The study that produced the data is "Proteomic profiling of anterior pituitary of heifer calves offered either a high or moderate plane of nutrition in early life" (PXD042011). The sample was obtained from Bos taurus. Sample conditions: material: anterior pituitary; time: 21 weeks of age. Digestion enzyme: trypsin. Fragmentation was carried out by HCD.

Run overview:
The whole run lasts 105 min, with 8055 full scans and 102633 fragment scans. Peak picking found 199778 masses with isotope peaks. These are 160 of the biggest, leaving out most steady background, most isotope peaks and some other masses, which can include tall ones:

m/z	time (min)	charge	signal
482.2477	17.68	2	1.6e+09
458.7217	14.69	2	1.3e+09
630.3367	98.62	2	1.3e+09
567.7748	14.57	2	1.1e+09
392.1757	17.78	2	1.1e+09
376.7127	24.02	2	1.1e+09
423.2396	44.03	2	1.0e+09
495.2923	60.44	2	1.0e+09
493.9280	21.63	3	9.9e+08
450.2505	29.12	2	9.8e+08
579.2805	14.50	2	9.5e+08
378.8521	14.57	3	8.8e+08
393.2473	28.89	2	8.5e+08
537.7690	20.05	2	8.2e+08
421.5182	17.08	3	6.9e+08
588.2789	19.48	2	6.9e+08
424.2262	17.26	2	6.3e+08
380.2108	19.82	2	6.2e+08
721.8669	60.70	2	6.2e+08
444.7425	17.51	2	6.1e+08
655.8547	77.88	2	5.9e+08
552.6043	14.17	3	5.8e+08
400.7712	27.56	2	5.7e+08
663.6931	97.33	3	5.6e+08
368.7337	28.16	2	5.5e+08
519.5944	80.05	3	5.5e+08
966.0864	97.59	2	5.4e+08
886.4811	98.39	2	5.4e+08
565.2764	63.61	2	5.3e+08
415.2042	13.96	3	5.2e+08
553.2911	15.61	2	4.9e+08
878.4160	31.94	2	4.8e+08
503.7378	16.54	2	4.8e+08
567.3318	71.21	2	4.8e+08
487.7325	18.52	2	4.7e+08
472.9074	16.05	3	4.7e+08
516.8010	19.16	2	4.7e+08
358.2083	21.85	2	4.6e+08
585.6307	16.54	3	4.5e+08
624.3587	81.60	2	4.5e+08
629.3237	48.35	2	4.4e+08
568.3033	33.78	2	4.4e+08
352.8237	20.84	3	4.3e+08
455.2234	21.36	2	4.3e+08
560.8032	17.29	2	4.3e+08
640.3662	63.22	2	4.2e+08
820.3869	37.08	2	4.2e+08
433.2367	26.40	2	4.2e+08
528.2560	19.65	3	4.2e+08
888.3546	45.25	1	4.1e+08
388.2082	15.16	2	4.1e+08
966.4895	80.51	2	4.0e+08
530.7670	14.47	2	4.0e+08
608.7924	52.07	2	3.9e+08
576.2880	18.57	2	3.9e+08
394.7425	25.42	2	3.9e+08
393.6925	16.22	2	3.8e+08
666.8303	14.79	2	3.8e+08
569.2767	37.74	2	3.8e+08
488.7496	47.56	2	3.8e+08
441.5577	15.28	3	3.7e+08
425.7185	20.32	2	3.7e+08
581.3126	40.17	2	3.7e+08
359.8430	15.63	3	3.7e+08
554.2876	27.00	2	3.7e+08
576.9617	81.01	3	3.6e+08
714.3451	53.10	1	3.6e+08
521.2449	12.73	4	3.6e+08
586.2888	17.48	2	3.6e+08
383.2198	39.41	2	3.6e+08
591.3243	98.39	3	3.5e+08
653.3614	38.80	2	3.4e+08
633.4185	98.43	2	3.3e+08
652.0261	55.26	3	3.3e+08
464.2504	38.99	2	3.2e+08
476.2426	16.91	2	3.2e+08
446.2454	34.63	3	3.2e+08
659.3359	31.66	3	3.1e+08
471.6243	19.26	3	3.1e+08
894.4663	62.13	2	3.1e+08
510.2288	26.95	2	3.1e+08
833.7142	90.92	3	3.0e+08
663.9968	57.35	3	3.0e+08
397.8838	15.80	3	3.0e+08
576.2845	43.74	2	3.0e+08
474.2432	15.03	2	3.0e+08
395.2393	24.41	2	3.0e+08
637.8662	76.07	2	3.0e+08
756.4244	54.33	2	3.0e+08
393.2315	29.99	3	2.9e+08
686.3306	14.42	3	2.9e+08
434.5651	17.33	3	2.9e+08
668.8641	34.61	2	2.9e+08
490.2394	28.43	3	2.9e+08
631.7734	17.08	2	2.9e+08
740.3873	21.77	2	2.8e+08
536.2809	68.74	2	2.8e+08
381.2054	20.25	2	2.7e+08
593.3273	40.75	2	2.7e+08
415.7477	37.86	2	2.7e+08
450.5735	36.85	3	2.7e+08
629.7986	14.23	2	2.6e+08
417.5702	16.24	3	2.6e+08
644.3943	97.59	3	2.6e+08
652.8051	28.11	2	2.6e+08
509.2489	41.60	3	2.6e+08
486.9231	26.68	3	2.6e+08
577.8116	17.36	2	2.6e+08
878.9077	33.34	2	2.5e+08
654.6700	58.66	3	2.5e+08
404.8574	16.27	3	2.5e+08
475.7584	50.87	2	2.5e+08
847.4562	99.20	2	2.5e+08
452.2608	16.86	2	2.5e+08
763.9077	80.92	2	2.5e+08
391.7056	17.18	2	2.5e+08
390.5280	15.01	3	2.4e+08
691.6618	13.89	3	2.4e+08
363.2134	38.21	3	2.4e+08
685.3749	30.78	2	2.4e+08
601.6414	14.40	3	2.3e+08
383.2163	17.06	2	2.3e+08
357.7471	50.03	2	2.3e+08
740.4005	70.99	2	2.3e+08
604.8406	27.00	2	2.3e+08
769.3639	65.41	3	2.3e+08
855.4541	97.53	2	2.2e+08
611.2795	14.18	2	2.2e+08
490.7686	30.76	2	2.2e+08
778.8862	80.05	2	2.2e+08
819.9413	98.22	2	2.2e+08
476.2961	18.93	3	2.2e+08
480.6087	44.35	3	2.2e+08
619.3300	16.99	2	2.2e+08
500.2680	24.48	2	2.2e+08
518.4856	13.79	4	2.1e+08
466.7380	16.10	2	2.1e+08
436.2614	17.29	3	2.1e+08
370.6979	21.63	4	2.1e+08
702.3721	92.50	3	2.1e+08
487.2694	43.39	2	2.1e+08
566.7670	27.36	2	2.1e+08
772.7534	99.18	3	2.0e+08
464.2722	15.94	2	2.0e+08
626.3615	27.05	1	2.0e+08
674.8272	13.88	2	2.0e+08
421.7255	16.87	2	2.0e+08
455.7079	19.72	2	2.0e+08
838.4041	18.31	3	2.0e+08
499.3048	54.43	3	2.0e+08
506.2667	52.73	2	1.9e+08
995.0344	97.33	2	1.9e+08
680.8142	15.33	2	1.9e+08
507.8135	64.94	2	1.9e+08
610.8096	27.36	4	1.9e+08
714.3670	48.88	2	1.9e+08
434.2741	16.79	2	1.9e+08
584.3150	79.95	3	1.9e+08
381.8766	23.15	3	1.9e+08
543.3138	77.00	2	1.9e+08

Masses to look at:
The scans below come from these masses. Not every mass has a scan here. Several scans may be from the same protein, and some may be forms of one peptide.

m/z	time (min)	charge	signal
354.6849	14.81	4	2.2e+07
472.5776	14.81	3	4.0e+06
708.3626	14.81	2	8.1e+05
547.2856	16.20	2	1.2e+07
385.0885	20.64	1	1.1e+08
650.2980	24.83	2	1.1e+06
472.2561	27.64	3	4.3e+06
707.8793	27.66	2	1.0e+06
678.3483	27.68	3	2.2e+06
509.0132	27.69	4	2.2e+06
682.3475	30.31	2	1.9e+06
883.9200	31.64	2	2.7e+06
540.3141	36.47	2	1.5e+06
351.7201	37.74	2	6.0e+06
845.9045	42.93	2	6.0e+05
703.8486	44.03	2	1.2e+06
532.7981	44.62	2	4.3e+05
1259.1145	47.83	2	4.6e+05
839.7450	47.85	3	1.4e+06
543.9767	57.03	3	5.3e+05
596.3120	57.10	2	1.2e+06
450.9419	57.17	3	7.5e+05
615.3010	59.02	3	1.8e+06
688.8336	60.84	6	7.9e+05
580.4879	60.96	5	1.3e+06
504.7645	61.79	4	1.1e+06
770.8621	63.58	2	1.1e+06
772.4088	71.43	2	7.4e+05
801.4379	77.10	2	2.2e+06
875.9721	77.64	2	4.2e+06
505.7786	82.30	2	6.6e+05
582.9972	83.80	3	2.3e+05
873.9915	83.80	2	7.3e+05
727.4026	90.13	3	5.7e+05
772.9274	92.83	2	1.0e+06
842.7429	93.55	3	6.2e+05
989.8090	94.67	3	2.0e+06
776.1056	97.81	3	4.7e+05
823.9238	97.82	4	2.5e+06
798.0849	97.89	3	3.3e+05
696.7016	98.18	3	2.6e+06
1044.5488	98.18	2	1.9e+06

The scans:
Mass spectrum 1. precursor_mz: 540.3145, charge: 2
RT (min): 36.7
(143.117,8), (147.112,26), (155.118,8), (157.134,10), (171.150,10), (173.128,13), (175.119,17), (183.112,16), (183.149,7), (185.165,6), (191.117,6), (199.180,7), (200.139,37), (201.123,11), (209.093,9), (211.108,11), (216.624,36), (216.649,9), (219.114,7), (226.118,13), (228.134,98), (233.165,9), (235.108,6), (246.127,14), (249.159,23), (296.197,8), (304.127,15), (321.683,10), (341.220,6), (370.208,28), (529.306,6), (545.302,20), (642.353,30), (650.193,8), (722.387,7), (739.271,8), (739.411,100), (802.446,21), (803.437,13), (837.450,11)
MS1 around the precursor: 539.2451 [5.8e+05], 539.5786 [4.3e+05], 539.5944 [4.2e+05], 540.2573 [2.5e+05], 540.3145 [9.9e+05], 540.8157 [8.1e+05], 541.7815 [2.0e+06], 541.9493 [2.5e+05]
Match: INIPPPSVSR (0.98)
From: Vigilin (HDLBP, A0A3Q1NND0)
Marked peaks:
| m/z | ion |
|---|---|
| 175.119 | y1 |
| 200.139 | a2 |
| 211.108 | b2-17 |
| 228.134 | b2 |
| 321.683 | y6^2+ |
| 341.220 | b3 |
| 370.208 | y7^2+ |
| 545.302 | y5 |
| 642.353 | y6 |
| 722.387 | y7-17 |
| 739.411 | y7 |

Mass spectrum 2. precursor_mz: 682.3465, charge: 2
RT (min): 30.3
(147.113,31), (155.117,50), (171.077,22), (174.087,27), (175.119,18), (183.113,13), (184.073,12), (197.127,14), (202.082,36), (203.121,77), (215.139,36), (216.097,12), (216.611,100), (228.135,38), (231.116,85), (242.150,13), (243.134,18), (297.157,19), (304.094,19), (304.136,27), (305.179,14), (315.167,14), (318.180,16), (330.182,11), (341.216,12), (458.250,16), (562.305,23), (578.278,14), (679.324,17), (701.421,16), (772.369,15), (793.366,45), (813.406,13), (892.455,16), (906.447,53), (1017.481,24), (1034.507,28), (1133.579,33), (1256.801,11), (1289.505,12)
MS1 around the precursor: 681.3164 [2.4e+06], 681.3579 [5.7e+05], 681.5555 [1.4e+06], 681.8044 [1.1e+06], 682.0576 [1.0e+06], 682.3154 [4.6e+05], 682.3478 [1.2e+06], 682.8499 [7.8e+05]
Match: VMVQINTSGEASK (0.99)
From: Pyridoxal phosphate homeostasis protein (PLPBP, Q3T0G5)
Marked peaks:
| m/z | ion |
|---|---|
| 147.113 | y1 |
| 203.121 | a2 |
| 216.097 | int NT |
| 228.135 | int VQ |
| 231.116 | b2 |
| 242.150 | int QI |
| 305.179 | y3 |
| 330.182 | b3 |
| 341.216 | int VQI |
| 578.278 | y6 |
| 679.324 | y7 |
| 793.366 | y8 |
| 906.447 | y9 |
| 1017.481 | y10-17 |
| 1034.507 | y10 |
| 1133.579 | y11 |

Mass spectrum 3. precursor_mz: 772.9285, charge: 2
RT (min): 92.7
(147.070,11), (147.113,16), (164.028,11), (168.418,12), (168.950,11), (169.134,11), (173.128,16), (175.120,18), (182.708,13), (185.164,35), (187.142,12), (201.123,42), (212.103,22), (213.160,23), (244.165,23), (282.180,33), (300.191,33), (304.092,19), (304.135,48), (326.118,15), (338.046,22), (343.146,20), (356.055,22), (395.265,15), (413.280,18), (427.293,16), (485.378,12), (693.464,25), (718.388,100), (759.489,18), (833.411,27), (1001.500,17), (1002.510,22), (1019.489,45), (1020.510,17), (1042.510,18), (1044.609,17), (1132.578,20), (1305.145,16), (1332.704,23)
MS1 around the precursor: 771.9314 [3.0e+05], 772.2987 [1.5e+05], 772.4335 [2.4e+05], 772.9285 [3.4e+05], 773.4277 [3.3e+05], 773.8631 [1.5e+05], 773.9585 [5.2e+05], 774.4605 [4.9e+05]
Match: IVSLLWDPVSPYR (0.99)
From: Elongator complex protein 1 (ELP1, A0A3Q1M6R3)
Marked peaks:
| m/z | ion |
|---|---|
| 173.128 | int SL-28 |
| 175.120 | y1 |
| 185.164 | a2 |
| 201.123 | int SL |
| 213.160 | b2 |
| 282.180 | b3-18 |
| 300.191 | b3 |
| 395.265 | b4-18 |
| 413.280 | b4 |
| 718.388 | y6 |
| 833.411 | y7 |
| 1001.500 | y8-18 |
| 1002.510 | y8-18 13C |
| 1019.489 | y8 |
| 1132.578 | y9 |
| 1332.704 | y11 |

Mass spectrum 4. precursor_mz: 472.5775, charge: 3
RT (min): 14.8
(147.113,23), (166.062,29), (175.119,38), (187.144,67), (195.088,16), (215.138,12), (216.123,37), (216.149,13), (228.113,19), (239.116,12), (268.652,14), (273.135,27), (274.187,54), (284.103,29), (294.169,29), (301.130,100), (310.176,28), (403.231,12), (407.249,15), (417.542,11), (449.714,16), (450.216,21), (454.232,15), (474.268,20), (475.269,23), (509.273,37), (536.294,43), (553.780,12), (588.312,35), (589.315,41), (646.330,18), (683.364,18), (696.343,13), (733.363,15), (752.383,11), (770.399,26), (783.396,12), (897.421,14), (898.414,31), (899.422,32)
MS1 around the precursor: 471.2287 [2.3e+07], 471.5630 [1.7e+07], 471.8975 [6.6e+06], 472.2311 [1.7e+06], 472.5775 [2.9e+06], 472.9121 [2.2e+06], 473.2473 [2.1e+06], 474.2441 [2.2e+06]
Match: RHLEFSHAQYK (0.99)
From: N-acetylneuraminate-9-phosphate synthase (NANS, Q1RMX7)
Marked peaks:
| m/z | ion |
|---|---|
| 147.113 | y1 |
| 268.652 | b4^2+ |
| 294.169 | b2 |
| 310.176 | y2 |
| 407.249 | b3 |
| 454.232 | b7^2+ |
| 509.273 | y4 |
| 536.294 | b4 |
| 553.780 | b9^2+ |
| 646.330 | y5 |
| 683.364 | b5 |
| 733.363 | y6 |
| 752.383 | b6-18 |
| 770.399 | b6 |

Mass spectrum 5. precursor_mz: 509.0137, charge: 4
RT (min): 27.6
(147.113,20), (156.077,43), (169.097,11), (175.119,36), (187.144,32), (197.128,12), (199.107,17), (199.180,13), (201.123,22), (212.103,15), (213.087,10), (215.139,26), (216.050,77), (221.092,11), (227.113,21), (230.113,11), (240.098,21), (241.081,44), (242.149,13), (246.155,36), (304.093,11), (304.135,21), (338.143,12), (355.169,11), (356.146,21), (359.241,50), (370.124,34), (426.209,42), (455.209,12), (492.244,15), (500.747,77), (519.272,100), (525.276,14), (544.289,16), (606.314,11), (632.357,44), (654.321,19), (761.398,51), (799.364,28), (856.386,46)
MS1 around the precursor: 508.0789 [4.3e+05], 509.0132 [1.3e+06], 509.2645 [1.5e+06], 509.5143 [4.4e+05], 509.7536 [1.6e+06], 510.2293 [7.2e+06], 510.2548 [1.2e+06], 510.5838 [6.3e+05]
Match: KTDKPAAELQAPEEVAQAH (0.90)
From: Pyridoxal phosphate homeostasis protein (PLPBP, Q3T0G5)
Marked peaks:
| m/z | ion |
|---|---|
| 156.077 | y1 |
| 227.113 | y2 |
| 338.143 | y3-17 |
| 355.169 | y3 |
| 426.209 | y4 |
| 525.276 | y5 |
| 654.321 | y6 |

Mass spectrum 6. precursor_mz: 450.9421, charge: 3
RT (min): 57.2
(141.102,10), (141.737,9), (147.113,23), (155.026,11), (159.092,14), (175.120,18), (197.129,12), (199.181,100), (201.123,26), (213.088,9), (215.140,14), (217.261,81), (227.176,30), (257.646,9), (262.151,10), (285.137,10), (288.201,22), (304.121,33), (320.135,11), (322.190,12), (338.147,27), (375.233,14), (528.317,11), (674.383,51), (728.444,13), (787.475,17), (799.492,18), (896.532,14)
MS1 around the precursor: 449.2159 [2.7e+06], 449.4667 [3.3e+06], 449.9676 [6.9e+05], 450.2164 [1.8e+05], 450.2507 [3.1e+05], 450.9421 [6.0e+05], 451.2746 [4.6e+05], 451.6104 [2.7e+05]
Match: LLDLPASLRPQK (0.99)
From: Trafficking protein particle complex subunit 9 (TRAPPC9, Q32PH0)
Marked peaks:
| m/z | ion |
|---|---|
| 147.113 | y1 |
| 199.181 | a2 |
| 227.176 | b2 |
| 728.444 | y6 |
| 896.532 | y8 |

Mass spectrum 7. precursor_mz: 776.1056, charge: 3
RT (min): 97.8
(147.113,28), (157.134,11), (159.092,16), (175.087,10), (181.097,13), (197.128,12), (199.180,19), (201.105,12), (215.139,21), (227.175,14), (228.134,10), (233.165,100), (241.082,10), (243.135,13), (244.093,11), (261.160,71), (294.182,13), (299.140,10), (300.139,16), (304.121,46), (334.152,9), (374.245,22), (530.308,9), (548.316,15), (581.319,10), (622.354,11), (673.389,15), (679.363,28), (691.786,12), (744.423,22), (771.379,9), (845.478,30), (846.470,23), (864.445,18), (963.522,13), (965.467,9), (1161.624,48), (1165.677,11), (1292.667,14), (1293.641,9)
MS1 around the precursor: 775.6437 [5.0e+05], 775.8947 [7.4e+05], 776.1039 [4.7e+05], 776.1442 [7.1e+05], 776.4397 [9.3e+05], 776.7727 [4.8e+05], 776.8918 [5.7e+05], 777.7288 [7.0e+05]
Match: FIIIPLHSLMPTVNQTQVFK (0.99)
From: ATP-dependent DNA/RNA helicase DHX36 (DHX36, Q05B79)
Marked peaks:
| m/z | ion |
|---|---|
| 147.113 | y1 |
| 197.128 | y3^2+ |
| 199.180 | int II-28 |
| 227.175 | int II |
| 228.134 | int QV |
| 233.165 | a2 |
| 261.160 | b2 |
| 294.182 | y2 |
| 374.245 | b3 |
| 548.316 | int PLHSL |
| 581.319 | y10^2+ |
| 622.354 | y5 |
| 673.389 | b12-18^2+ |
| 679.363 | int PLHSLM |
| 963.522 | y8 |
| 1161.624 | y10 |
| 1165.677 | b10 |
| 1292.667 | y11 |

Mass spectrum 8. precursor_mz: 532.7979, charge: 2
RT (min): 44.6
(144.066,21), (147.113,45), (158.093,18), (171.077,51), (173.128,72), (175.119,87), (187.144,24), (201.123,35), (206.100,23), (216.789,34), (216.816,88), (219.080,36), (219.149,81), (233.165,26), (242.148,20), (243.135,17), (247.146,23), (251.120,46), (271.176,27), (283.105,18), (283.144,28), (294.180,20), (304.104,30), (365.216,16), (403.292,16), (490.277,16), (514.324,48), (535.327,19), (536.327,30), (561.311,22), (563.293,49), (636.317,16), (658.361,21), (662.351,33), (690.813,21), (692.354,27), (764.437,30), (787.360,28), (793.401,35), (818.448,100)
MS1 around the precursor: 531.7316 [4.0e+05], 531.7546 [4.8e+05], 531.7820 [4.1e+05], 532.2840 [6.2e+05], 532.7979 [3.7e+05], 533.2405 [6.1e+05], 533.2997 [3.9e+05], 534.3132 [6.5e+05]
Match: FVGVVPQYR (0.95)
From: Raftlin, lipid raft linker 1 (RFTN1, A0AAA9T9U8)
Marked peaks:
| m/z | ion |
|---|---|
| 158.093 | y1-17 |
| 175.119 | y1 |
| 219.149 | a2 |
| 247.146 | b2 |
| 563.293 | y4 |
| 662.351 | y5 |
| 818.448 | y7 |

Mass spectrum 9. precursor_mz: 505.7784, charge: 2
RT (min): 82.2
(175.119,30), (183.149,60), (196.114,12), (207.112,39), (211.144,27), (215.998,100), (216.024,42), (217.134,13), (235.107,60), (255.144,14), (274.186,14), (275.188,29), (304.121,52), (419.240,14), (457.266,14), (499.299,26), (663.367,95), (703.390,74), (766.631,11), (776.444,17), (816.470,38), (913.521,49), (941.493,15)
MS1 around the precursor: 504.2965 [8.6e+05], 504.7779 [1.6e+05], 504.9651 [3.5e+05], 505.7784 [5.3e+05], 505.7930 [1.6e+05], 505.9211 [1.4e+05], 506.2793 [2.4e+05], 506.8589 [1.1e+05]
Match: YALPFLMR (0.95)
From: Protein ABHD14A (ABHD14A, E1BDS4)
Marked peaks:
| m/z | ion |
|---|---|
| 175.119 | y1 |
| 207.112 | a2 |
| 235.107 | b2 |
| 419.240 | y3 |
| 663.367 | y5 |
| 776.444 | y6 |

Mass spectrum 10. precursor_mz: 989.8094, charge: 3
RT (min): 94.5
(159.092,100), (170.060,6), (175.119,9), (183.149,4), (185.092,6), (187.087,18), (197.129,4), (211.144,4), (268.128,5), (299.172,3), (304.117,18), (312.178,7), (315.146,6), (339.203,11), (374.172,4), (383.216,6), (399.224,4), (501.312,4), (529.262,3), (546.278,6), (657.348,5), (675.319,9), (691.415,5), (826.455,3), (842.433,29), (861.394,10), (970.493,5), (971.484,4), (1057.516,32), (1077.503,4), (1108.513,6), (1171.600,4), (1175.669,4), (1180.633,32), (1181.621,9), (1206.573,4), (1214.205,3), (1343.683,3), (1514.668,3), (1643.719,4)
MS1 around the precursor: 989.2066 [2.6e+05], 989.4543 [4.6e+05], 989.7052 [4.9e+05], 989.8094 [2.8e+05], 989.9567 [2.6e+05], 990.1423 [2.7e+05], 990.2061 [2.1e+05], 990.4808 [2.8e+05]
Match: ALNPNFC[Carbamidomethyl]FLQC[Carbamidomethyl]TSAYPLQPEDVNLR (0.90)
From: N-acetylneuraminate-9-phosphate synthase (NANS, Q1RMX7)
Marked peaks:
| m/z | ion |
|---|---|
| 175.119 | y1 |
| 299.172 | b3 |
| 339.203 | int PLQ |
| 501.312 | y4 |
| 657.348 | b6 |
| 842.433 | y7 |
| 970.493 | y8 |
| 1077.503 | b9 |
| 1180.633 | y10 |
| 1343.683 | y11 |

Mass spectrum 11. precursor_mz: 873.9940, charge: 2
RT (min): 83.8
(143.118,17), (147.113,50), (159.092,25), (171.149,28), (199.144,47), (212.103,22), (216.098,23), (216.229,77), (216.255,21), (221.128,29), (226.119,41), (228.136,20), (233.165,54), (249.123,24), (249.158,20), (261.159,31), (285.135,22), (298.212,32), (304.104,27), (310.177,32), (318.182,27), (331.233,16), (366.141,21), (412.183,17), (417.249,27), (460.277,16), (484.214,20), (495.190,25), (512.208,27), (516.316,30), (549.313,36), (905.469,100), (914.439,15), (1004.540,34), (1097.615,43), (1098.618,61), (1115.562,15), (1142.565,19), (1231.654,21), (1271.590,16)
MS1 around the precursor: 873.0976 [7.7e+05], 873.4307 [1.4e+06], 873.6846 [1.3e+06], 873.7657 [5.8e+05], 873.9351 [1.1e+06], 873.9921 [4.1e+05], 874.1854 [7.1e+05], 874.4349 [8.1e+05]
Match: VVVFAVQVPLYEQQK (0.90)
From: RNA helicase (RIGI, A0ABI0NX25)
Marked peaks:
| m/z | ion |
|---|---|
| 147.113 | y1 |
| 171.149 | a2 |
| 199.144 | b2 |
| 298.212 | b3 |
| 318.182 | int VFA |
| 417.249 | int VVFA |
| 516.316 | b5 |
| 905.469 | y7 |
| 1004.540 | y8 |
| 1115.562 | y9-17 |
| 1231.654 | y10 |

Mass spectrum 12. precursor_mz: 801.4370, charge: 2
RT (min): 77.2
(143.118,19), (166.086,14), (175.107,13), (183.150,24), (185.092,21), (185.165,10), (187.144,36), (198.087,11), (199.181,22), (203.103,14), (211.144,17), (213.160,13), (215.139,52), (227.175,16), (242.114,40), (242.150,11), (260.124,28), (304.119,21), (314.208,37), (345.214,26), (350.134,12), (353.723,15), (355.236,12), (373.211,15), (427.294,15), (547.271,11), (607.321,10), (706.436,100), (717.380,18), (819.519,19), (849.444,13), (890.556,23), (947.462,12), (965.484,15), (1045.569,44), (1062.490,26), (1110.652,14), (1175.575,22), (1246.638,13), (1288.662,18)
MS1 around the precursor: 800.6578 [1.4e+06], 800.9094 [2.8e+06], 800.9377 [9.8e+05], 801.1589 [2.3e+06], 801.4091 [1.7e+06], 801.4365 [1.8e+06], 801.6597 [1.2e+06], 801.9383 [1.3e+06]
Match: TLVLLDTEGLGDVEK (0.99)
From: Kynurenine aminotransferase 3 (A0AAF6YGX9)
Marked peaks:
| m/z | ion |
|---|---|
| 187.144 | a2 |
| 215.139 | b2 |
| 314.208 | b3 |
| 427.294 | b4 |
| 547.271 | y5 |
| 717.380 | y7 |
| 947.462 | y9 |
| 1062.490 | y10 |
| 1175.575 | y11 |
| 1288.662 | y12 |
Another precursor seems to contribute: TTGIVM[Oxidation]DSGDGVTHTVPIYEGYALPHAILR/4 at m/z 800.66, with b2 203.103, b3 260.124, b4 373.211, y6 706.436, y7 819.519, y8 890.556

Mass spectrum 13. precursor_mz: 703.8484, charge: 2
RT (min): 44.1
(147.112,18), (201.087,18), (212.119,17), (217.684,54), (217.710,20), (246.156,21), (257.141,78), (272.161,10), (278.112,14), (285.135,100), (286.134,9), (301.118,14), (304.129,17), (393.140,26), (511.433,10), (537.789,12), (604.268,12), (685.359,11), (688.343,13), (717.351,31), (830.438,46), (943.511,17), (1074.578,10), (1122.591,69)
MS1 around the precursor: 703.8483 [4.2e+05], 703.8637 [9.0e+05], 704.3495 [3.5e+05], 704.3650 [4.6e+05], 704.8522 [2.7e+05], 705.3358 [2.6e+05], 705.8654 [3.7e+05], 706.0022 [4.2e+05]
Match: YNDALIINEDAR (0.99)
From: RNA helicase (RIGI, A0ABI0NX25)
Marked peaks:
| m/z | ion |
|---|---|
| 246.156 | y2 |
| 278.112 | b2 |
| 393.140 | b3 |
| 604.268 | y5 |
| 717.351 | y6 |
| 830.438 | y7 |
| 943.511 | y8 |

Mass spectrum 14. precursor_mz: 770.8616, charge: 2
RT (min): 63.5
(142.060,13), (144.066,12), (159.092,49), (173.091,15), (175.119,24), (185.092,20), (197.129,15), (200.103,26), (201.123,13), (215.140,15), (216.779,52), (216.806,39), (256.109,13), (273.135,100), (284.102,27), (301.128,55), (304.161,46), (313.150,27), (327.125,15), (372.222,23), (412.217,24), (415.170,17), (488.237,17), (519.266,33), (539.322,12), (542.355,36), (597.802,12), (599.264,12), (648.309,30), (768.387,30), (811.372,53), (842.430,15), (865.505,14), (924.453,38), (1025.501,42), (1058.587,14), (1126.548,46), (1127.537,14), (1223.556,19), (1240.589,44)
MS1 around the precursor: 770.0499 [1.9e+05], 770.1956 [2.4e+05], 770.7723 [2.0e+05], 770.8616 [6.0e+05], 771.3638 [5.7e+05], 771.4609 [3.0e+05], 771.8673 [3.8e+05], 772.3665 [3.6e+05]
Match: NWNTTLYEGTWR (0.99)
From: Calpain-1 catalytic subunit (CAPN1, Q27970)
Marked peaks:
| m/z | ion |
|---|---|
| 159.092 | Imm-W |
| 175.119 | y1 |
| 273.135 | a2 |
| 284.102 | b2-17 |
| 301.128 | b2 |
| 415.170 | b3 |
| 519.266 | y4 |
| 648.309 | y5 |
| 811.372 | y6 |
| 924.453 | y7 |
| 1025.501 | y8 |
| 1126.548 | y9 |
| 1223.556 | y10-17 |
| 1240.589 | y10 |

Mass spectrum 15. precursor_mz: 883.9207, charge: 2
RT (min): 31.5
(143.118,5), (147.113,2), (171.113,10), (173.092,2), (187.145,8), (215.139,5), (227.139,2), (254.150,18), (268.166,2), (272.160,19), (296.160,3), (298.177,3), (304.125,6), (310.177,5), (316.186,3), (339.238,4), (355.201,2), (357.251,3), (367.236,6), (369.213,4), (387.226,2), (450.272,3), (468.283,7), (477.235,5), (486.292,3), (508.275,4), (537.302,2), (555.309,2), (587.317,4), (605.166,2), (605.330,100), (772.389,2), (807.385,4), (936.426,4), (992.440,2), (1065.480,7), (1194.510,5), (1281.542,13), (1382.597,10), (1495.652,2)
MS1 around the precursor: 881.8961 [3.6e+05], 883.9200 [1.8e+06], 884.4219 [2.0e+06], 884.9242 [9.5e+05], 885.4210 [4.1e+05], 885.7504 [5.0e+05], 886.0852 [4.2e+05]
Match: VATLTSEEESDPPTYK (0.99)
From: Vigilin (HDLBP, A0A3Q1NND0)
Marked peaks:
| m/z | ion |
|---|---|
| 143.118 | a2 |
| 147.113 | y1 |
| 171.113 | b2 |
| 173.092 | int AT |
| 187.145 | int TL-28 |
| 215.139 | int TL |
| 254.150 | b3-18 |
| 272.160 | b3 |
| 296.160 | int PPT |
| 298.177 | int TLT-18 |
| 310.177 | y2 |
| 316.186 | int TLT |
| 367.236 | b4-18 |
| 387.226 | int ATLT |
| 468.283 | b5-18 |
| 486.292 | b5 |
| 508.275 | y4 |
| 555.309 | b6-18 |
| 587.317 | y5-18 |
| 605.330 | y5 |
| 807.385 | y7 |
| 936.426 | y8 |
| 1065.480 | y9 |
| 1194.510 | y10 |
| 1281.542 | y11 |
| 1382.597 | y12 |
| 1495.652 | y13 |

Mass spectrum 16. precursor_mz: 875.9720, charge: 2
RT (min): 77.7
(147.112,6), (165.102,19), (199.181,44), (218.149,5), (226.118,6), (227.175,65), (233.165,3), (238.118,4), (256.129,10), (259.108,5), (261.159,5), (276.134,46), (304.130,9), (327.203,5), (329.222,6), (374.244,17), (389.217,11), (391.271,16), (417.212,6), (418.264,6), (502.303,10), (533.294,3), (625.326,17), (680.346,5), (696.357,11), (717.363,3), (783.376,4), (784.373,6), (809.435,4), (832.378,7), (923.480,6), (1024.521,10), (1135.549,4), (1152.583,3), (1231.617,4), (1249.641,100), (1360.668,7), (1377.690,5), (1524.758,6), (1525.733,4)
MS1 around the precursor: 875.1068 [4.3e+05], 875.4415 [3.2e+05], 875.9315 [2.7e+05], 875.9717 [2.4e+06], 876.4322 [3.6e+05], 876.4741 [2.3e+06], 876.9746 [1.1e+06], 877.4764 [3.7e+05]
Match: ILFQPQTNIYDSLAK (0.99)
From: SEC24 homolog D, COPII coat complex component (SEC24D, F1MV07)
Marked peaks:
| m/z | ion |
|---|---|
| 147.112 | y1 |
| 199.181 | a2 |
| 218.149 | y2 |
| 226.118 | int QP |
| 227.175 | b2 |
| 233.165 | int LF-28 |
| 261.159 | int LF |
| 276.134 | int FQ |
| 374.244 | b3 |
| 389.217 | int LFQ |
| 418.264 | y4 |
| 502.303 | b4 |
| 533.294 | y5 |
| 625.326 | y11^2+ |
| 680.346 | y12-18^2+ |
| 696.357 | y6 |
| 809.435 | y7 |
| 923.480 | y8 |
| 1024.521 | y9 |
| 1135.549 | y10-17 |
| 1152.583 | y10 |
| 1231.617 | y11-18 |
| 1249.641 | y11 |
| 1360.668 | y12-17 |
| 1377.690 | y12 |
| 1524.758 | y13 |

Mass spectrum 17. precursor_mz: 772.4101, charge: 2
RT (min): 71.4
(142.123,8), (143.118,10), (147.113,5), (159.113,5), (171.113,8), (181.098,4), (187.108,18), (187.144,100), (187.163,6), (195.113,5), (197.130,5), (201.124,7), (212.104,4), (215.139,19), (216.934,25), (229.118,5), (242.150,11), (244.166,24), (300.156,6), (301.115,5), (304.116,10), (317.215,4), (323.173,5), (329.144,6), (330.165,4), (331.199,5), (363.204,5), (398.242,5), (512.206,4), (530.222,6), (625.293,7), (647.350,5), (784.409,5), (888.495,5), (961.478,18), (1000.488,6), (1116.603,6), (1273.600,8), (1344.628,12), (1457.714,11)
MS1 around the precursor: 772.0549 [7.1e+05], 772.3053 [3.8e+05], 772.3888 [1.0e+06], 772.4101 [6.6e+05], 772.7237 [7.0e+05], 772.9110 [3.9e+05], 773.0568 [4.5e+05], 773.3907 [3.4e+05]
Match: AVALDLPGFGNSAPSK (0.90)
From: Protein ABHD14A (ABHD14A, E1BDS4)
Marked peaks:
| m/z | ion |
|---|---|
| 143.118 | a2 |
| 147.113 | y1 |
| 171.113 | b2 |
| 242.150 | b3 |
| 331.199 | y3 |
| 961.478 | y10 |

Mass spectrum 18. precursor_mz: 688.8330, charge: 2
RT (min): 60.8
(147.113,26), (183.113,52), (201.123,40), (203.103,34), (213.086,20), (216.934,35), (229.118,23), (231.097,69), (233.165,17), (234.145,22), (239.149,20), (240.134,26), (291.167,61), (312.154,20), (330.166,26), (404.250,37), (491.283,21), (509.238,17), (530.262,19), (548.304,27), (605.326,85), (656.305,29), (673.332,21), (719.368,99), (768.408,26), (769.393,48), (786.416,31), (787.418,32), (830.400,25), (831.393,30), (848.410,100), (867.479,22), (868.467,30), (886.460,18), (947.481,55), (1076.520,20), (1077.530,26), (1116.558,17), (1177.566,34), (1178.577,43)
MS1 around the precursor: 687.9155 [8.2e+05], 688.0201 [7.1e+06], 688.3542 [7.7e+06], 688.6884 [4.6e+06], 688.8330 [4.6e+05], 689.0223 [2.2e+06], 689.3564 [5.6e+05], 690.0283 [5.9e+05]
Match: not identified

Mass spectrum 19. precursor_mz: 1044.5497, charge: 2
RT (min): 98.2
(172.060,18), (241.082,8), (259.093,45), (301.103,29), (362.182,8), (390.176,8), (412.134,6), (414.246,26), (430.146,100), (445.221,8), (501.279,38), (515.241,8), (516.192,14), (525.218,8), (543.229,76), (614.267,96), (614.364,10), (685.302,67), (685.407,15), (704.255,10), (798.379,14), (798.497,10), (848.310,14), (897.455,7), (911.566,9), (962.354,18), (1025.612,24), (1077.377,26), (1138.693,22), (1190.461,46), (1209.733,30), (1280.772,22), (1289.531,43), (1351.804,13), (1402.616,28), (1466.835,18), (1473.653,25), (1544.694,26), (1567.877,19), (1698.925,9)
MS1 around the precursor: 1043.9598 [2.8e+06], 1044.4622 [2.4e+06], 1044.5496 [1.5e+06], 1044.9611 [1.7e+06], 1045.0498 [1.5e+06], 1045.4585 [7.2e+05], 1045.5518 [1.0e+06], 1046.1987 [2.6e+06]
Match: GFGGAMTDAAALNILALSPAAR (0.99)
From: Lysosomal acid glucosylceramidase (GBA1, Q2KHZ8)
Marked peaks:
| m/z | ion |
|---|---|
| 362.182 | a5 |
| 390.176 | b5 |
| 414.246 | y4 |
| 501.279 | y5 |
| 614.364 | y6 |
| 685.407 | y7 |
| 911.566 | y9 |
| 1025.612 | y10 |
| 1138.693 | y11 |
| 1209.733 | y12 |
| 1280.772 | y13 |
| 1351.804 | y14 |
| 1466.835 | y15 |
| 1567.877 | y16 |
| 1698.925 | y17 |

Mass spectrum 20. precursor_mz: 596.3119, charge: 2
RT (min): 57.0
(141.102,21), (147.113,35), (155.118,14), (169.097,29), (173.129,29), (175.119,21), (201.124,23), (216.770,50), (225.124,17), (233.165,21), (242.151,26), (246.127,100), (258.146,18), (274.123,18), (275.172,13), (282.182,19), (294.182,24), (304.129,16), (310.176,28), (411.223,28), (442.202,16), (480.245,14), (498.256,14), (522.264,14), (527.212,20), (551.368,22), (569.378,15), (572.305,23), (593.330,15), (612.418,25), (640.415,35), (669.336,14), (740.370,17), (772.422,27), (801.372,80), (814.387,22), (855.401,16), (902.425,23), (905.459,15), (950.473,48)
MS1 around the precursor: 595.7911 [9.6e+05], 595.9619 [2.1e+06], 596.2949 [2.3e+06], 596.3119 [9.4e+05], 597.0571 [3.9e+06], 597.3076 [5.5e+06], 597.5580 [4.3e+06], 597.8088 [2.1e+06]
Match: LQGWNEAVFK (0.90)
From: RNA helicase (RIGI, A0ABI0NX25)
Marked peaks:
| m/z | ion |
|---|---|
| 147.113 | y1 |
| 225.124 | b2-17 |
| 242.151 | b2 |
| 294.182 | y2 |
| 593.330 | y5 |
| 950.473 | y8 |

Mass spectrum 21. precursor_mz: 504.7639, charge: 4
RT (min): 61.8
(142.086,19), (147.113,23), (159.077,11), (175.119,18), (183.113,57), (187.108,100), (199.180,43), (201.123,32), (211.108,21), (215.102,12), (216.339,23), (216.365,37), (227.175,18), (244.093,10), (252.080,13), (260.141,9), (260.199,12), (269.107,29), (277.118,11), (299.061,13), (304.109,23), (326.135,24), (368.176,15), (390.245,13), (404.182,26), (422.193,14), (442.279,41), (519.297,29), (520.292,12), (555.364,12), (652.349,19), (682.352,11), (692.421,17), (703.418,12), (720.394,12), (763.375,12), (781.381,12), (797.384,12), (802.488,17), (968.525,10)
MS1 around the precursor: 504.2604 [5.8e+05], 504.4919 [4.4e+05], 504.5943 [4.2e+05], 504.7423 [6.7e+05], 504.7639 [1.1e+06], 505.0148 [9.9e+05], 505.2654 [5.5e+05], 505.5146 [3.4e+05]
Match: DVMHVMGGHHIVALC[Carbamidomethyl]VLK (0.90)
From: a variant or close relative of Hypoxanthine-guanine phosphoribosyltransferase (HPRT1, Q3SZ18)
Marked peaks:
| m/z | ion |
|---|---|
| 147.113 | y1 |
| 187.108 | a2 |
| 215.102 | b2 |
| 260.199 | y2 |
| 368.176 | int VMH |
| 519.297 | y4 |
| 703.418 | y6 |
| 802.488 | y7 |
Another precursor seems to contribute: HFHPLFEYFDYESRK/4 at m/z 504.49, with y3 390.245, b3 422.193, y5 682.352, y6 797.384

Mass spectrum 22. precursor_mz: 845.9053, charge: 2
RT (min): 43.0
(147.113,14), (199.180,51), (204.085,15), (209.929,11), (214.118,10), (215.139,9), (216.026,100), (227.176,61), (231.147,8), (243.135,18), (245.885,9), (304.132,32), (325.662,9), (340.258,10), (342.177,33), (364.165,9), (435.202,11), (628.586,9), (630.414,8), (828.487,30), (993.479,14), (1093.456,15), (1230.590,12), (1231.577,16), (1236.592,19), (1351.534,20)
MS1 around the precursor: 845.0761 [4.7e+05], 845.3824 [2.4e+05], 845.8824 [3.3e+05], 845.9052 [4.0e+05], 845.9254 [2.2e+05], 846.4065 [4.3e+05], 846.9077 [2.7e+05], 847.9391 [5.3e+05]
Match: LLLEEDENEDSGSIK (0.90)
From: DnaJ heat shock protein family (Hsp40) member C13 (DNAJC13, A0AAA9SZH0)
Marked peaks:
| m/z | ion |
|---|---|
| 147.113 | y1 |
| 199.180 | a2 |
| 227.176 | b2 |
| 340.258 | b3 |
| 1093.456 | y10 |
| 1351.534 | y12 |

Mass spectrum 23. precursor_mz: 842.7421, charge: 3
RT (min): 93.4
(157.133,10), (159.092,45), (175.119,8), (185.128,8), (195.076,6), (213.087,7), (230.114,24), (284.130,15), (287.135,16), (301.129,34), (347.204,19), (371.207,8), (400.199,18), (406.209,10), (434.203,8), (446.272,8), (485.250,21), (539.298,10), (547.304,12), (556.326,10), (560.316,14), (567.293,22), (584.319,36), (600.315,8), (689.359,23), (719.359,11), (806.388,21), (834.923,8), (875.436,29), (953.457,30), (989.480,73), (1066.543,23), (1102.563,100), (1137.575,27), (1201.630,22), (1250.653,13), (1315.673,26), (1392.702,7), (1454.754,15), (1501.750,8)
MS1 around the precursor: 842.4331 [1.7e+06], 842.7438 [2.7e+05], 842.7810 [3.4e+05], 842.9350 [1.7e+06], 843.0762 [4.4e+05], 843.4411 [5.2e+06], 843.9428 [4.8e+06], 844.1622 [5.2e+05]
Match: DPAVGFMETVSPGYSIHTYLWR (0.60); or something else (0.40)
From: Lysosomal acid glucosylceramidase (GBA1, Q2KHZ8), if the peptide is right
Marked peaks:
| m/z | ion |
|---|---|
| 159.092 | Imm-W |
| 175.119 | y1 |
| 195.076 | b2-18 |
| 213.087 | b2 |
| 875.436 | y6 |
| 1392.702 | y11 |
Another precursor seems to contribute: AIWNVINWENVTAR/2 at m/z 843.44, with b2 185.128, y3 347.204, b3 371.207, y4 446.272, b4 485.250, y5 560.316, b5 584.319, y6 689.359, y8 989.480, y9 1102.563, y10 1201.630, y11 1315.673, y12 1501.750

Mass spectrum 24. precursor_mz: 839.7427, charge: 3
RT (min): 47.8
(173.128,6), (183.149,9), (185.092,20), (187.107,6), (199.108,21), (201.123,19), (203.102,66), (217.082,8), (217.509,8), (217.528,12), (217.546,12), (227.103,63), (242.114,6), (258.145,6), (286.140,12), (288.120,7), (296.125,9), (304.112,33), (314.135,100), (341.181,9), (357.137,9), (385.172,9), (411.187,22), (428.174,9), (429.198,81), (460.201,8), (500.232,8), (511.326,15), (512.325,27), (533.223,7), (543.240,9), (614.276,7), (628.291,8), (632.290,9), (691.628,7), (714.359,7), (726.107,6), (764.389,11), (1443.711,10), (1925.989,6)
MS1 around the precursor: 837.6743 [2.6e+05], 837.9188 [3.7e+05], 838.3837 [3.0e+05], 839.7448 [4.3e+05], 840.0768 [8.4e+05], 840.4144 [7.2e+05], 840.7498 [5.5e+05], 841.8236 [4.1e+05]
Match: VSDSATASEKPISAVTVTDASAPESP (0.90)
From: Golgi reassembly stacking protein 2 (GORASP2, A0A3Q1MS08)
Marked peaks:
| m/z | ion |
|---|---|
| 173.128 | int IS-28 |
| 185.092 | y2-18 |
| 187.107 | b2 |
| 199.108 | int PE-28 |
| 201.123 | int IS |
| 203.102 | y2 |
| 217.082 | int SE |
| 227.103 | int PE |
| 258.145 | int EK |
| 288.120 | int ASE |
| 314.135 | y3-18 |
| 385.172 | int SAPE |
| 411.187 | y4-18 |
| 429.198 | y4 |
| 460.201 | b5 |
| 500.232 | y5 |
| 543.240 | b6-18 |
| 614.276 | b7-18 |
| 632.290 | b7 |
| 764.389 | b16-17^2+ |
| 1443.711 | b15 |

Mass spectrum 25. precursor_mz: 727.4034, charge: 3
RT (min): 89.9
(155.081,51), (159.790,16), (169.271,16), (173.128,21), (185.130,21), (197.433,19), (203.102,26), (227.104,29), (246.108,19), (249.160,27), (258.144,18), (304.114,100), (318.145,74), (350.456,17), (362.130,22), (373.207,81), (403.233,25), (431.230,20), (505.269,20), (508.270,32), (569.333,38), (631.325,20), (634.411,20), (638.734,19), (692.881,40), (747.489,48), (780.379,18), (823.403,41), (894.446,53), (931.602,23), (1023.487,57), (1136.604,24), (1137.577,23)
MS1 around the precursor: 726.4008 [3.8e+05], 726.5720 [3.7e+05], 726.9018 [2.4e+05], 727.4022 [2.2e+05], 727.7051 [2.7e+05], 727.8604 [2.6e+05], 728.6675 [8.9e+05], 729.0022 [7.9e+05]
Match: RILPPGLLAYLDSSDPVPEK (0.90)
From: DnaJ heat shock protein family (Hsp40) member C13 (DNAJC13, A0AAA9SZH0)
Marked peaks:
| m/z | ion |
|---|---|
| 258.144 | y2-18 |
| 373.207 | y3 |
| 569.333 | y5 |
| 634.411 | b6 |
| 747.489 | b7 |
| 931.602 | b9 |

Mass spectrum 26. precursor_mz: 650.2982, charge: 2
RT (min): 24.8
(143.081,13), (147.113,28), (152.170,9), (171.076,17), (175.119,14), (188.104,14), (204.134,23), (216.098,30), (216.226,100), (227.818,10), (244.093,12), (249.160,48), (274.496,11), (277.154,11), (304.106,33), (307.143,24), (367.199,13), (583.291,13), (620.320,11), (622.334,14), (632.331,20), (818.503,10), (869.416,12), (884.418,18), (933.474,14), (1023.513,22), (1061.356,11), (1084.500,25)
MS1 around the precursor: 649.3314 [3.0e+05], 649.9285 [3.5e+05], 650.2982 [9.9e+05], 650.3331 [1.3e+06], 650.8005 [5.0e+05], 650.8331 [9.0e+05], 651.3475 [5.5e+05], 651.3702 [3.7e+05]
Match: NTAEATEYIC[Carbamidomethyl]K (0.99)
From: RNA helicase (RIGI, A0ABI0NX25)
Marked peaks:
| m/z | ion |
|---|---|
| 147.113 | y1 |
| 188.104 | a2 |
| 216.098 | b2 |
| 307.143 | y2 |
| 583.291 | y4 |
| 884.418 | y7 |
| 1084.500 | y9 |

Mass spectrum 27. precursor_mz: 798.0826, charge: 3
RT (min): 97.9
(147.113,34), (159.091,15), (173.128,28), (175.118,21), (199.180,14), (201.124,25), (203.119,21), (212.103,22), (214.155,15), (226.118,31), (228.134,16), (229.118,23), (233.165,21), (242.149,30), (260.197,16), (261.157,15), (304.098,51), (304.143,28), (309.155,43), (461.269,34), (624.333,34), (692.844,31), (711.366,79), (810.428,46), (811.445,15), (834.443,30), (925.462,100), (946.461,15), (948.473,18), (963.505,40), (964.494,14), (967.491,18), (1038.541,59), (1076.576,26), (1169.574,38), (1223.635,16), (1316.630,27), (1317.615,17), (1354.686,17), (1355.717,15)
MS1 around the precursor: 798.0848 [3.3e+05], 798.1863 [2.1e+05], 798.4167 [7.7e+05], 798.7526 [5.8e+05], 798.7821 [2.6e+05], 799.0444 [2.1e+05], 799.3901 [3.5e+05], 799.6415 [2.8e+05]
Match: NKPPNPPAFIFMIDVSYSNIK (0.99)
From: SEC24 homolog D, COPII coat complex component (SEC24D, F1MV07)
Marked peaks:
| m/z | ion |
|---|---|
| 147.113 | y1 |
| 201.124 | int ID-28 |
| 212.103 | int PN |
| 226.118 | b2-17 |
| 228.134 | int NI |
| 229.118 | int ID |
| 233.165 | int FI-28 |
| 260.197 | y2 |
| 261.157 | int FI |
| 309.155 | int PPN |
| 461.269 | y4 |
| 624.333 | y5 |
| 711.366 | y6 |
| 810.428 | y7 |
| 925.462 | y8 |
| 946.461 | b9-17 |
| 963.505 | b9 |
| 1038.541 | y9 |
| 1076.576 | b10 |
| 1169.574 | y10 |
| 1223.635 | b11 |
| 1316.630 | y11 |
| 1354.686 | b12 |

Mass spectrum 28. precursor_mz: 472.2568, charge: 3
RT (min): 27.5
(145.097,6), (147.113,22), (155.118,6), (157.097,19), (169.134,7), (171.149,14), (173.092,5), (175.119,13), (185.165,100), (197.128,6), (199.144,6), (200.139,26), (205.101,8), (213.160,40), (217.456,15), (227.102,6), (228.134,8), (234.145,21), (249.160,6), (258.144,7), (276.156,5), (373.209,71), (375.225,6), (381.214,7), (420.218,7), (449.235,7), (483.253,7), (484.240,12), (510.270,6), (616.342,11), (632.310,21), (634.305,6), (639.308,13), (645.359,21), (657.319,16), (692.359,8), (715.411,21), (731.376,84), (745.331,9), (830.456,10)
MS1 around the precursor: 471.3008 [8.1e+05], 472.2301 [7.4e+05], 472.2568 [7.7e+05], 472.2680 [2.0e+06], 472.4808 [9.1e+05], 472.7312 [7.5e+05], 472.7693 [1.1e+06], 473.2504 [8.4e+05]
Match: EIREELPVNTSK (0.90)
From: Metadherin (MTDH, Q24JZ4)
Marked peaks:
| m/z | ion |
|---|---|
| 147.113 | y1 |
| 234.145 | y2 |
| 449.235 | y4 |
| 510.270 | b4-18 |
| 639.308 | b5-18 |
| 645.359 | y6 |
| 657.319 | b5 |

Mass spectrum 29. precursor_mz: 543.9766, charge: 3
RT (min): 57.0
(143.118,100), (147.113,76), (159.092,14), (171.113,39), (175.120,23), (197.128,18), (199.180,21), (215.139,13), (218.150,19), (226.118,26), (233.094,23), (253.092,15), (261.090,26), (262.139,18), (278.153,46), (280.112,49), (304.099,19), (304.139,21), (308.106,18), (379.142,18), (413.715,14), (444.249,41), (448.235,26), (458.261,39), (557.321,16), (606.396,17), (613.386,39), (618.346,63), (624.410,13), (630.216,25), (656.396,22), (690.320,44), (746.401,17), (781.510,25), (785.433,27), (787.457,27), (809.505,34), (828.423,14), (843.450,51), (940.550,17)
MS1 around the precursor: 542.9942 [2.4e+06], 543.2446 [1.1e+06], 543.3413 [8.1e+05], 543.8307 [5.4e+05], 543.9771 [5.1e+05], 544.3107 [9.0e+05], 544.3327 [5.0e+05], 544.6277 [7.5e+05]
Match: KLAPITYPQGLAMAR (0.90)
From: a variant or close relative of Ras-related C3 botulinum toxin substrate 1 (RAC1, P62998)
Marked peaks:
| m/z | ion |
|---|---|
| 175.120 | y1 |
| 197.128 | b4-17^2+ |
| 413.715 | y8-17^2+ |
| 448.235 | y4 |
| 606.396 | b6-18 |
| 618.346 | y6 |
| 624.410 | b6 |
| 746.401 | y7 |
| 843.450 | y8 |

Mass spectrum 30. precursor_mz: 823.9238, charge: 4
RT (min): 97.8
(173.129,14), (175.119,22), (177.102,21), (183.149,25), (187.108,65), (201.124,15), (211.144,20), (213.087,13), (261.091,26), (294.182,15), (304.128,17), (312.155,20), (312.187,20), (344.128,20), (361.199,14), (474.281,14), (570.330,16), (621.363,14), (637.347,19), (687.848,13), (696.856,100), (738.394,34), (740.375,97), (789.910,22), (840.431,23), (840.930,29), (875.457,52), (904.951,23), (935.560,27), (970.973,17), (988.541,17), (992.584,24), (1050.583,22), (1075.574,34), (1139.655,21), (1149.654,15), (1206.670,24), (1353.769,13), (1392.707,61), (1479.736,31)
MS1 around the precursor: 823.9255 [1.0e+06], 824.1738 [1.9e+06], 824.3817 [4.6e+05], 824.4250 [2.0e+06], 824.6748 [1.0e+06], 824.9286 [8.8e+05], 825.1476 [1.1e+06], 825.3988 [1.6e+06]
Match: DVPLTIKDPAVGFMETVSPGYSIHTYLWR (0.98)
From: Lysosomal acid glucosylceramidase (GBA1, Q2KHZ8)
Marked peaks:
| m/z | ion |
|---|---|
| 173.129 | int TV-28 |
| 175.119 | y1 |
| 183.149 | int PL-28 |
| 187.108 | a2 |
| 201.124 | int TV |
| 211.144 | int PL |
| 213.087 | int DP |
| 261.091 | int ME |
| 312.155 | b3 |
| 361.199 | y2 |
| 474.281 | y3 |
| 621.363 | b6-18 |
| 637.347 | y4 |
| 687.848 | y11-18^2+ |
| 696.856 | y11^2+ |
| 738.394 | y5 |
| 740.375 | y12^2+ |
| 789.910 | y13^2+ |
| 840.431 | y14^2+ |
| 840.930 | y14^2+ 13C |
| 875.457 | y6 |
| 904.951 | y15^2+ |
| 988.541 | y7 |
| 1050.583 | b10 |
| 1075.574 | y8 |
| 1149.654 | b11 |
| 1206.670 | b12 |
| 1392.707 | y11 |
| 1479.736 | y12 |

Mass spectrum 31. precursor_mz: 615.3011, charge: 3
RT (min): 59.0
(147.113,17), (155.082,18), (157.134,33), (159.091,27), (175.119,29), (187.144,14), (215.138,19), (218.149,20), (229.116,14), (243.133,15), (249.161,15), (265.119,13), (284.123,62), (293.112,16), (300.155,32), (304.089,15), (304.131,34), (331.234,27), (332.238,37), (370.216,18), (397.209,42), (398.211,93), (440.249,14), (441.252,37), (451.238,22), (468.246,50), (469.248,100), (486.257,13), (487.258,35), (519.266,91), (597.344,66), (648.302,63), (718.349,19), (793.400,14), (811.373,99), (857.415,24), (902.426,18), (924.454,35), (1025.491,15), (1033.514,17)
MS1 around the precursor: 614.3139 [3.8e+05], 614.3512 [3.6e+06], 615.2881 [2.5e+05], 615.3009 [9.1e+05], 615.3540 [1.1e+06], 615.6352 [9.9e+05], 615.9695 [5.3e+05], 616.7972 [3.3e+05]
Against scan 14, the neutral mass is about 303.17 Da heavier. Shared peaks include that scan's y1, y4, y5, y6, y7 and y8. Shifted by that mass: scan 14's b3 to 718.349 (b5 here).
Match: FRNWNTTLYEGTWR (0.99)
From: Calpain-1 catalytic subunit (CAPN1, Q27970)
Marked peaks:
| m/z | ion |
|---|---|
| 159.091 | Imm-W |
| 175.119 | y1 |
| 519.266 | y4 |
| 648.302 | y5 |
| 718.349 | b5 |
| 811.373 | y6 |
| 902.426 | b7-18 |
| 924.454 | y7 |
| 1025.491 | y8 |
| 1033.514 | b8 |

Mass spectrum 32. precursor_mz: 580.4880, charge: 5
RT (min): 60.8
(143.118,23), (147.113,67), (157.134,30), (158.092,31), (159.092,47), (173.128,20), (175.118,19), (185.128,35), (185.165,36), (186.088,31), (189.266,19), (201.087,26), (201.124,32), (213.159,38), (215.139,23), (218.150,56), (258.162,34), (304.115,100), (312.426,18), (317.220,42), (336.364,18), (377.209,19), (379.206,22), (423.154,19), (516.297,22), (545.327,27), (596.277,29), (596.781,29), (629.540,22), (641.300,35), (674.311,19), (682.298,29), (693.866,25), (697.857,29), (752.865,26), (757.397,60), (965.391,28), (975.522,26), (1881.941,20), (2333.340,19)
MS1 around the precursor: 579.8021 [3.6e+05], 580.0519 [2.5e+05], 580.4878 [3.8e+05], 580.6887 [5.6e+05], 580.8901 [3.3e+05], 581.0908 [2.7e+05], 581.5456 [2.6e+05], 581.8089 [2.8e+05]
Match: WVGGHHPC[Carbamidomethyl]FIIAEIGQNHQGDLDVAK (0.90)
From: N-acetylneuraminate-9-phosphate synthase (NANS, Q1RMX7)
Marked peaks:
| m/z | ion |
|---|---|
| 147.113 | y1 |
| 159.092 | Imm-W |
| 201.124 | y2-17 |
| 218.150 | y2 |
| 258.162 | a2 |
| 317.220 | y3 |
| 545.327 | y5 |
| 596.277 | b10^2+ |
| 596.781 | b10^2+ 13C |
| 641.300 | y12^2+ |
| 674.311 | b6 |
| 697.857 | y13^2+ |
| 752.865 | b13^2+ |
| 975.522 | y18-18^2+ |

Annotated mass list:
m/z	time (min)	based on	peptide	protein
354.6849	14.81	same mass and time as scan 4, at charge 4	RHLEFSHAQYK	NANS
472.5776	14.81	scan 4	RHLEFSHAQYK	NANS
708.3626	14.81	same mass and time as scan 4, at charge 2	RHLEFSHAQYK	NANS
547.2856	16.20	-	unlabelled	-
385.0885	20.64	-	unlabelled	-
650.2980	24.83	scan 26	NTAEATEYIC[Carbamidomethyl]K	RIGI
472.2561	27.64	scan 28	EIREELPVNTSK	MTDH
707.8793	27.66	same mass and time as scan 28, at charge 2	EIREELPVNTSK	MTDH
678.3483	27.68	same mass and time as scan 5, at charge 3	KTDKPAAELQAPEEVAQAH	PLPBP
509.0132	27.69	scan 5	KTDKPAAELQAPEEVAQAH	PLPBP
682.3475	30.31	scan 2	VMVQINTSGEASK	PLPBP
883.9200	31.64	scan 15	VATLTSEEESDPPTYK	HDLBP
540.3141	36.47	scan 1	INIPPPSVSR	HDLBP
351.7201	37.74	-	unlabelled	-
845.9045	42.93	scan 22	LLLEEDENEDSGSIK	DNAJC13
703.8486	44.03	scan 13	YNDALIINEDAR	RIGI
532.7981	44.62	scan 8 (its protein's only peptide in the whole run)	FVGVVPQYR	RFTN1 (rests on one peptide)
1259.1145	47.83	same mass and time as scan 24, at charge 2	VSDSATASEKPISAVTVTDASAPESP	GORASP2
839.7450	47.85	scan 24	VSDSATASEKPISAVTVTDASAPESP	GORASP2
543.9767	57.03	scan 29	KLAPITYPQGLAMAR	a variant or close relative of RAC1
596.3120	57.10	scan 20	LQGWNEAVFK	RIGI
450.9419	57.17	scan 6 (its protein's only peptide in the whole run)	LLDLPASLRPQK	TRAPPC9 (rests on one peptide)
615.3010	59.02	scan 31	FRNWNTTLYEGTWR	CAPN1
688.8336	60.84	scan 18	unlabelled	-
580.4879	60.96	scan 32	WVGGHHPC[Carbamidomethyl]FIIAEIGQNHQGDLDVAK	NANS
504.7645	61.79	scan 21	DVMHVMGGHHIVALC[Carbamidomethyl]VLK	a variant or close relative of HPRT1
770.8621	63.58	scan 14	NWNTTLYEGTWR	CAPN1
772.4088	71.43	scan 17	AVALDLPGFGNSAPSK	ABHD14A
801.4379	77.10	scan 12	TLVLLDTEGLGDVEK	Kynurenine aminotransferase 3 (A0AAF6YGX9)
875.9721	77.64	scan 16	ILFQPQTNIYDSLAK	SEC24D
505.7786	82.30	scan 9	YALPFLMR	ABHD14A
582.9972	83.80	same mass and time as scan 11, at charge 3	VVVFAVQVPLYEQQK	RIGI
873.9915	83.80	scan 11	VVVFAVQVPLYEQQK	RIGI
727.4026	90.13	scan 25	RILPPGLLAYLDSSDPVPEK	DNAJC13
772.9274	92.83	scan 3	IVSLLWDPVSPYR	ELP1
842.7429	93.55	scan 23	DPAVGFMETVSPGYSIHTYLWR (uncertain)	GBA1, if the peptide is right
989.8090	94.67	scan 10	ALNPNFC[Carbamidomethyl]FLQC[Carbamidomethyl]TSAYPLQPEDVNLR	NANS
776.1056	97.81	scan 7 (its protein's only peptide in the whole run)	FIIIPLHSLMPTVNQTQVFK	DHX36 (rests on one peptide)
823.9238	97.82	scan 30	DVPLTIKDPAVGFMETVSPGYSIHTYLWR	GBA1
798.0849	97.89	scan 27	NKPPNPPAFIFMIDVSYSNIK	SEC24D
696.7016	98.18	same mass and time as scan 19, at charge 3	GFGGAMTDAAALNILALSPAAR	GBA1
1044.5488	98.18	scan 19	GFGGAMTDAAALNILALSPAAR	GBA1

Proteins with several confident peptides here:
- Scans 1 and 15: 2 peptides of Vigilin (HDLBP, A0A3Q1NND0). These scans cover residues 26-41 and 256-265 of its 1268 residues.
- Scans 2 and 5: 2 peptides of Pyridoxal phosphate homeostasis protein (PLPBP, Q3T0G5). These scans cover residues 141-153 and 255-273 of its 273 residues.
- Scans 4, 10 and 32: 3 peptides of N-acetylneuraminate-9-phosphate synthase (NANS, Q1RMX7). These scans cover residues 12-37, 86-96 and 174-198 of its 359 residues.
- Scans 9 and 17: 2 peptides of Protein ABHD14A (ABHD14A, E1BDS4). These scans cover residues 133-148 and 183-190 of its 278 residues.
- Scans 11, 13, 20 and 26: 4 peptides of RNA helicase (RIGI, A0ABI0NX25). These scans cover residues 366-380, 492-502, 626-637 and 846-855 of its 1017 residues.
- Scans 14 and 31: 2 peptides of Calpain-1 catalytic subunit (CAPN1, Q27970). These scans cover residues 363-376 of its 716 residues.
- Scans 16 and 27: 2 peptides of SEC24 homolog D, COPII coat complex component (SEC24D, F1MV07). These scans cover residues 435-455 and 610-624 of its 1033 residues.
- Scans 19 and 30: 2 peptides of Lysosomal acid glucosylceramidase (GBA1, Q2KHZ8). These scans cover residues 119-140 and 506-534 of its 536 residues. Scan 23 may belong here too.
- Scans 22 and 25: 2 peptides of DnaJ heat shock protein family (Hsp40) member C13 (DNAJC13, A0AAA9SZH0). These scans cover residues 713-732 and 893-907 of its 2302 residues.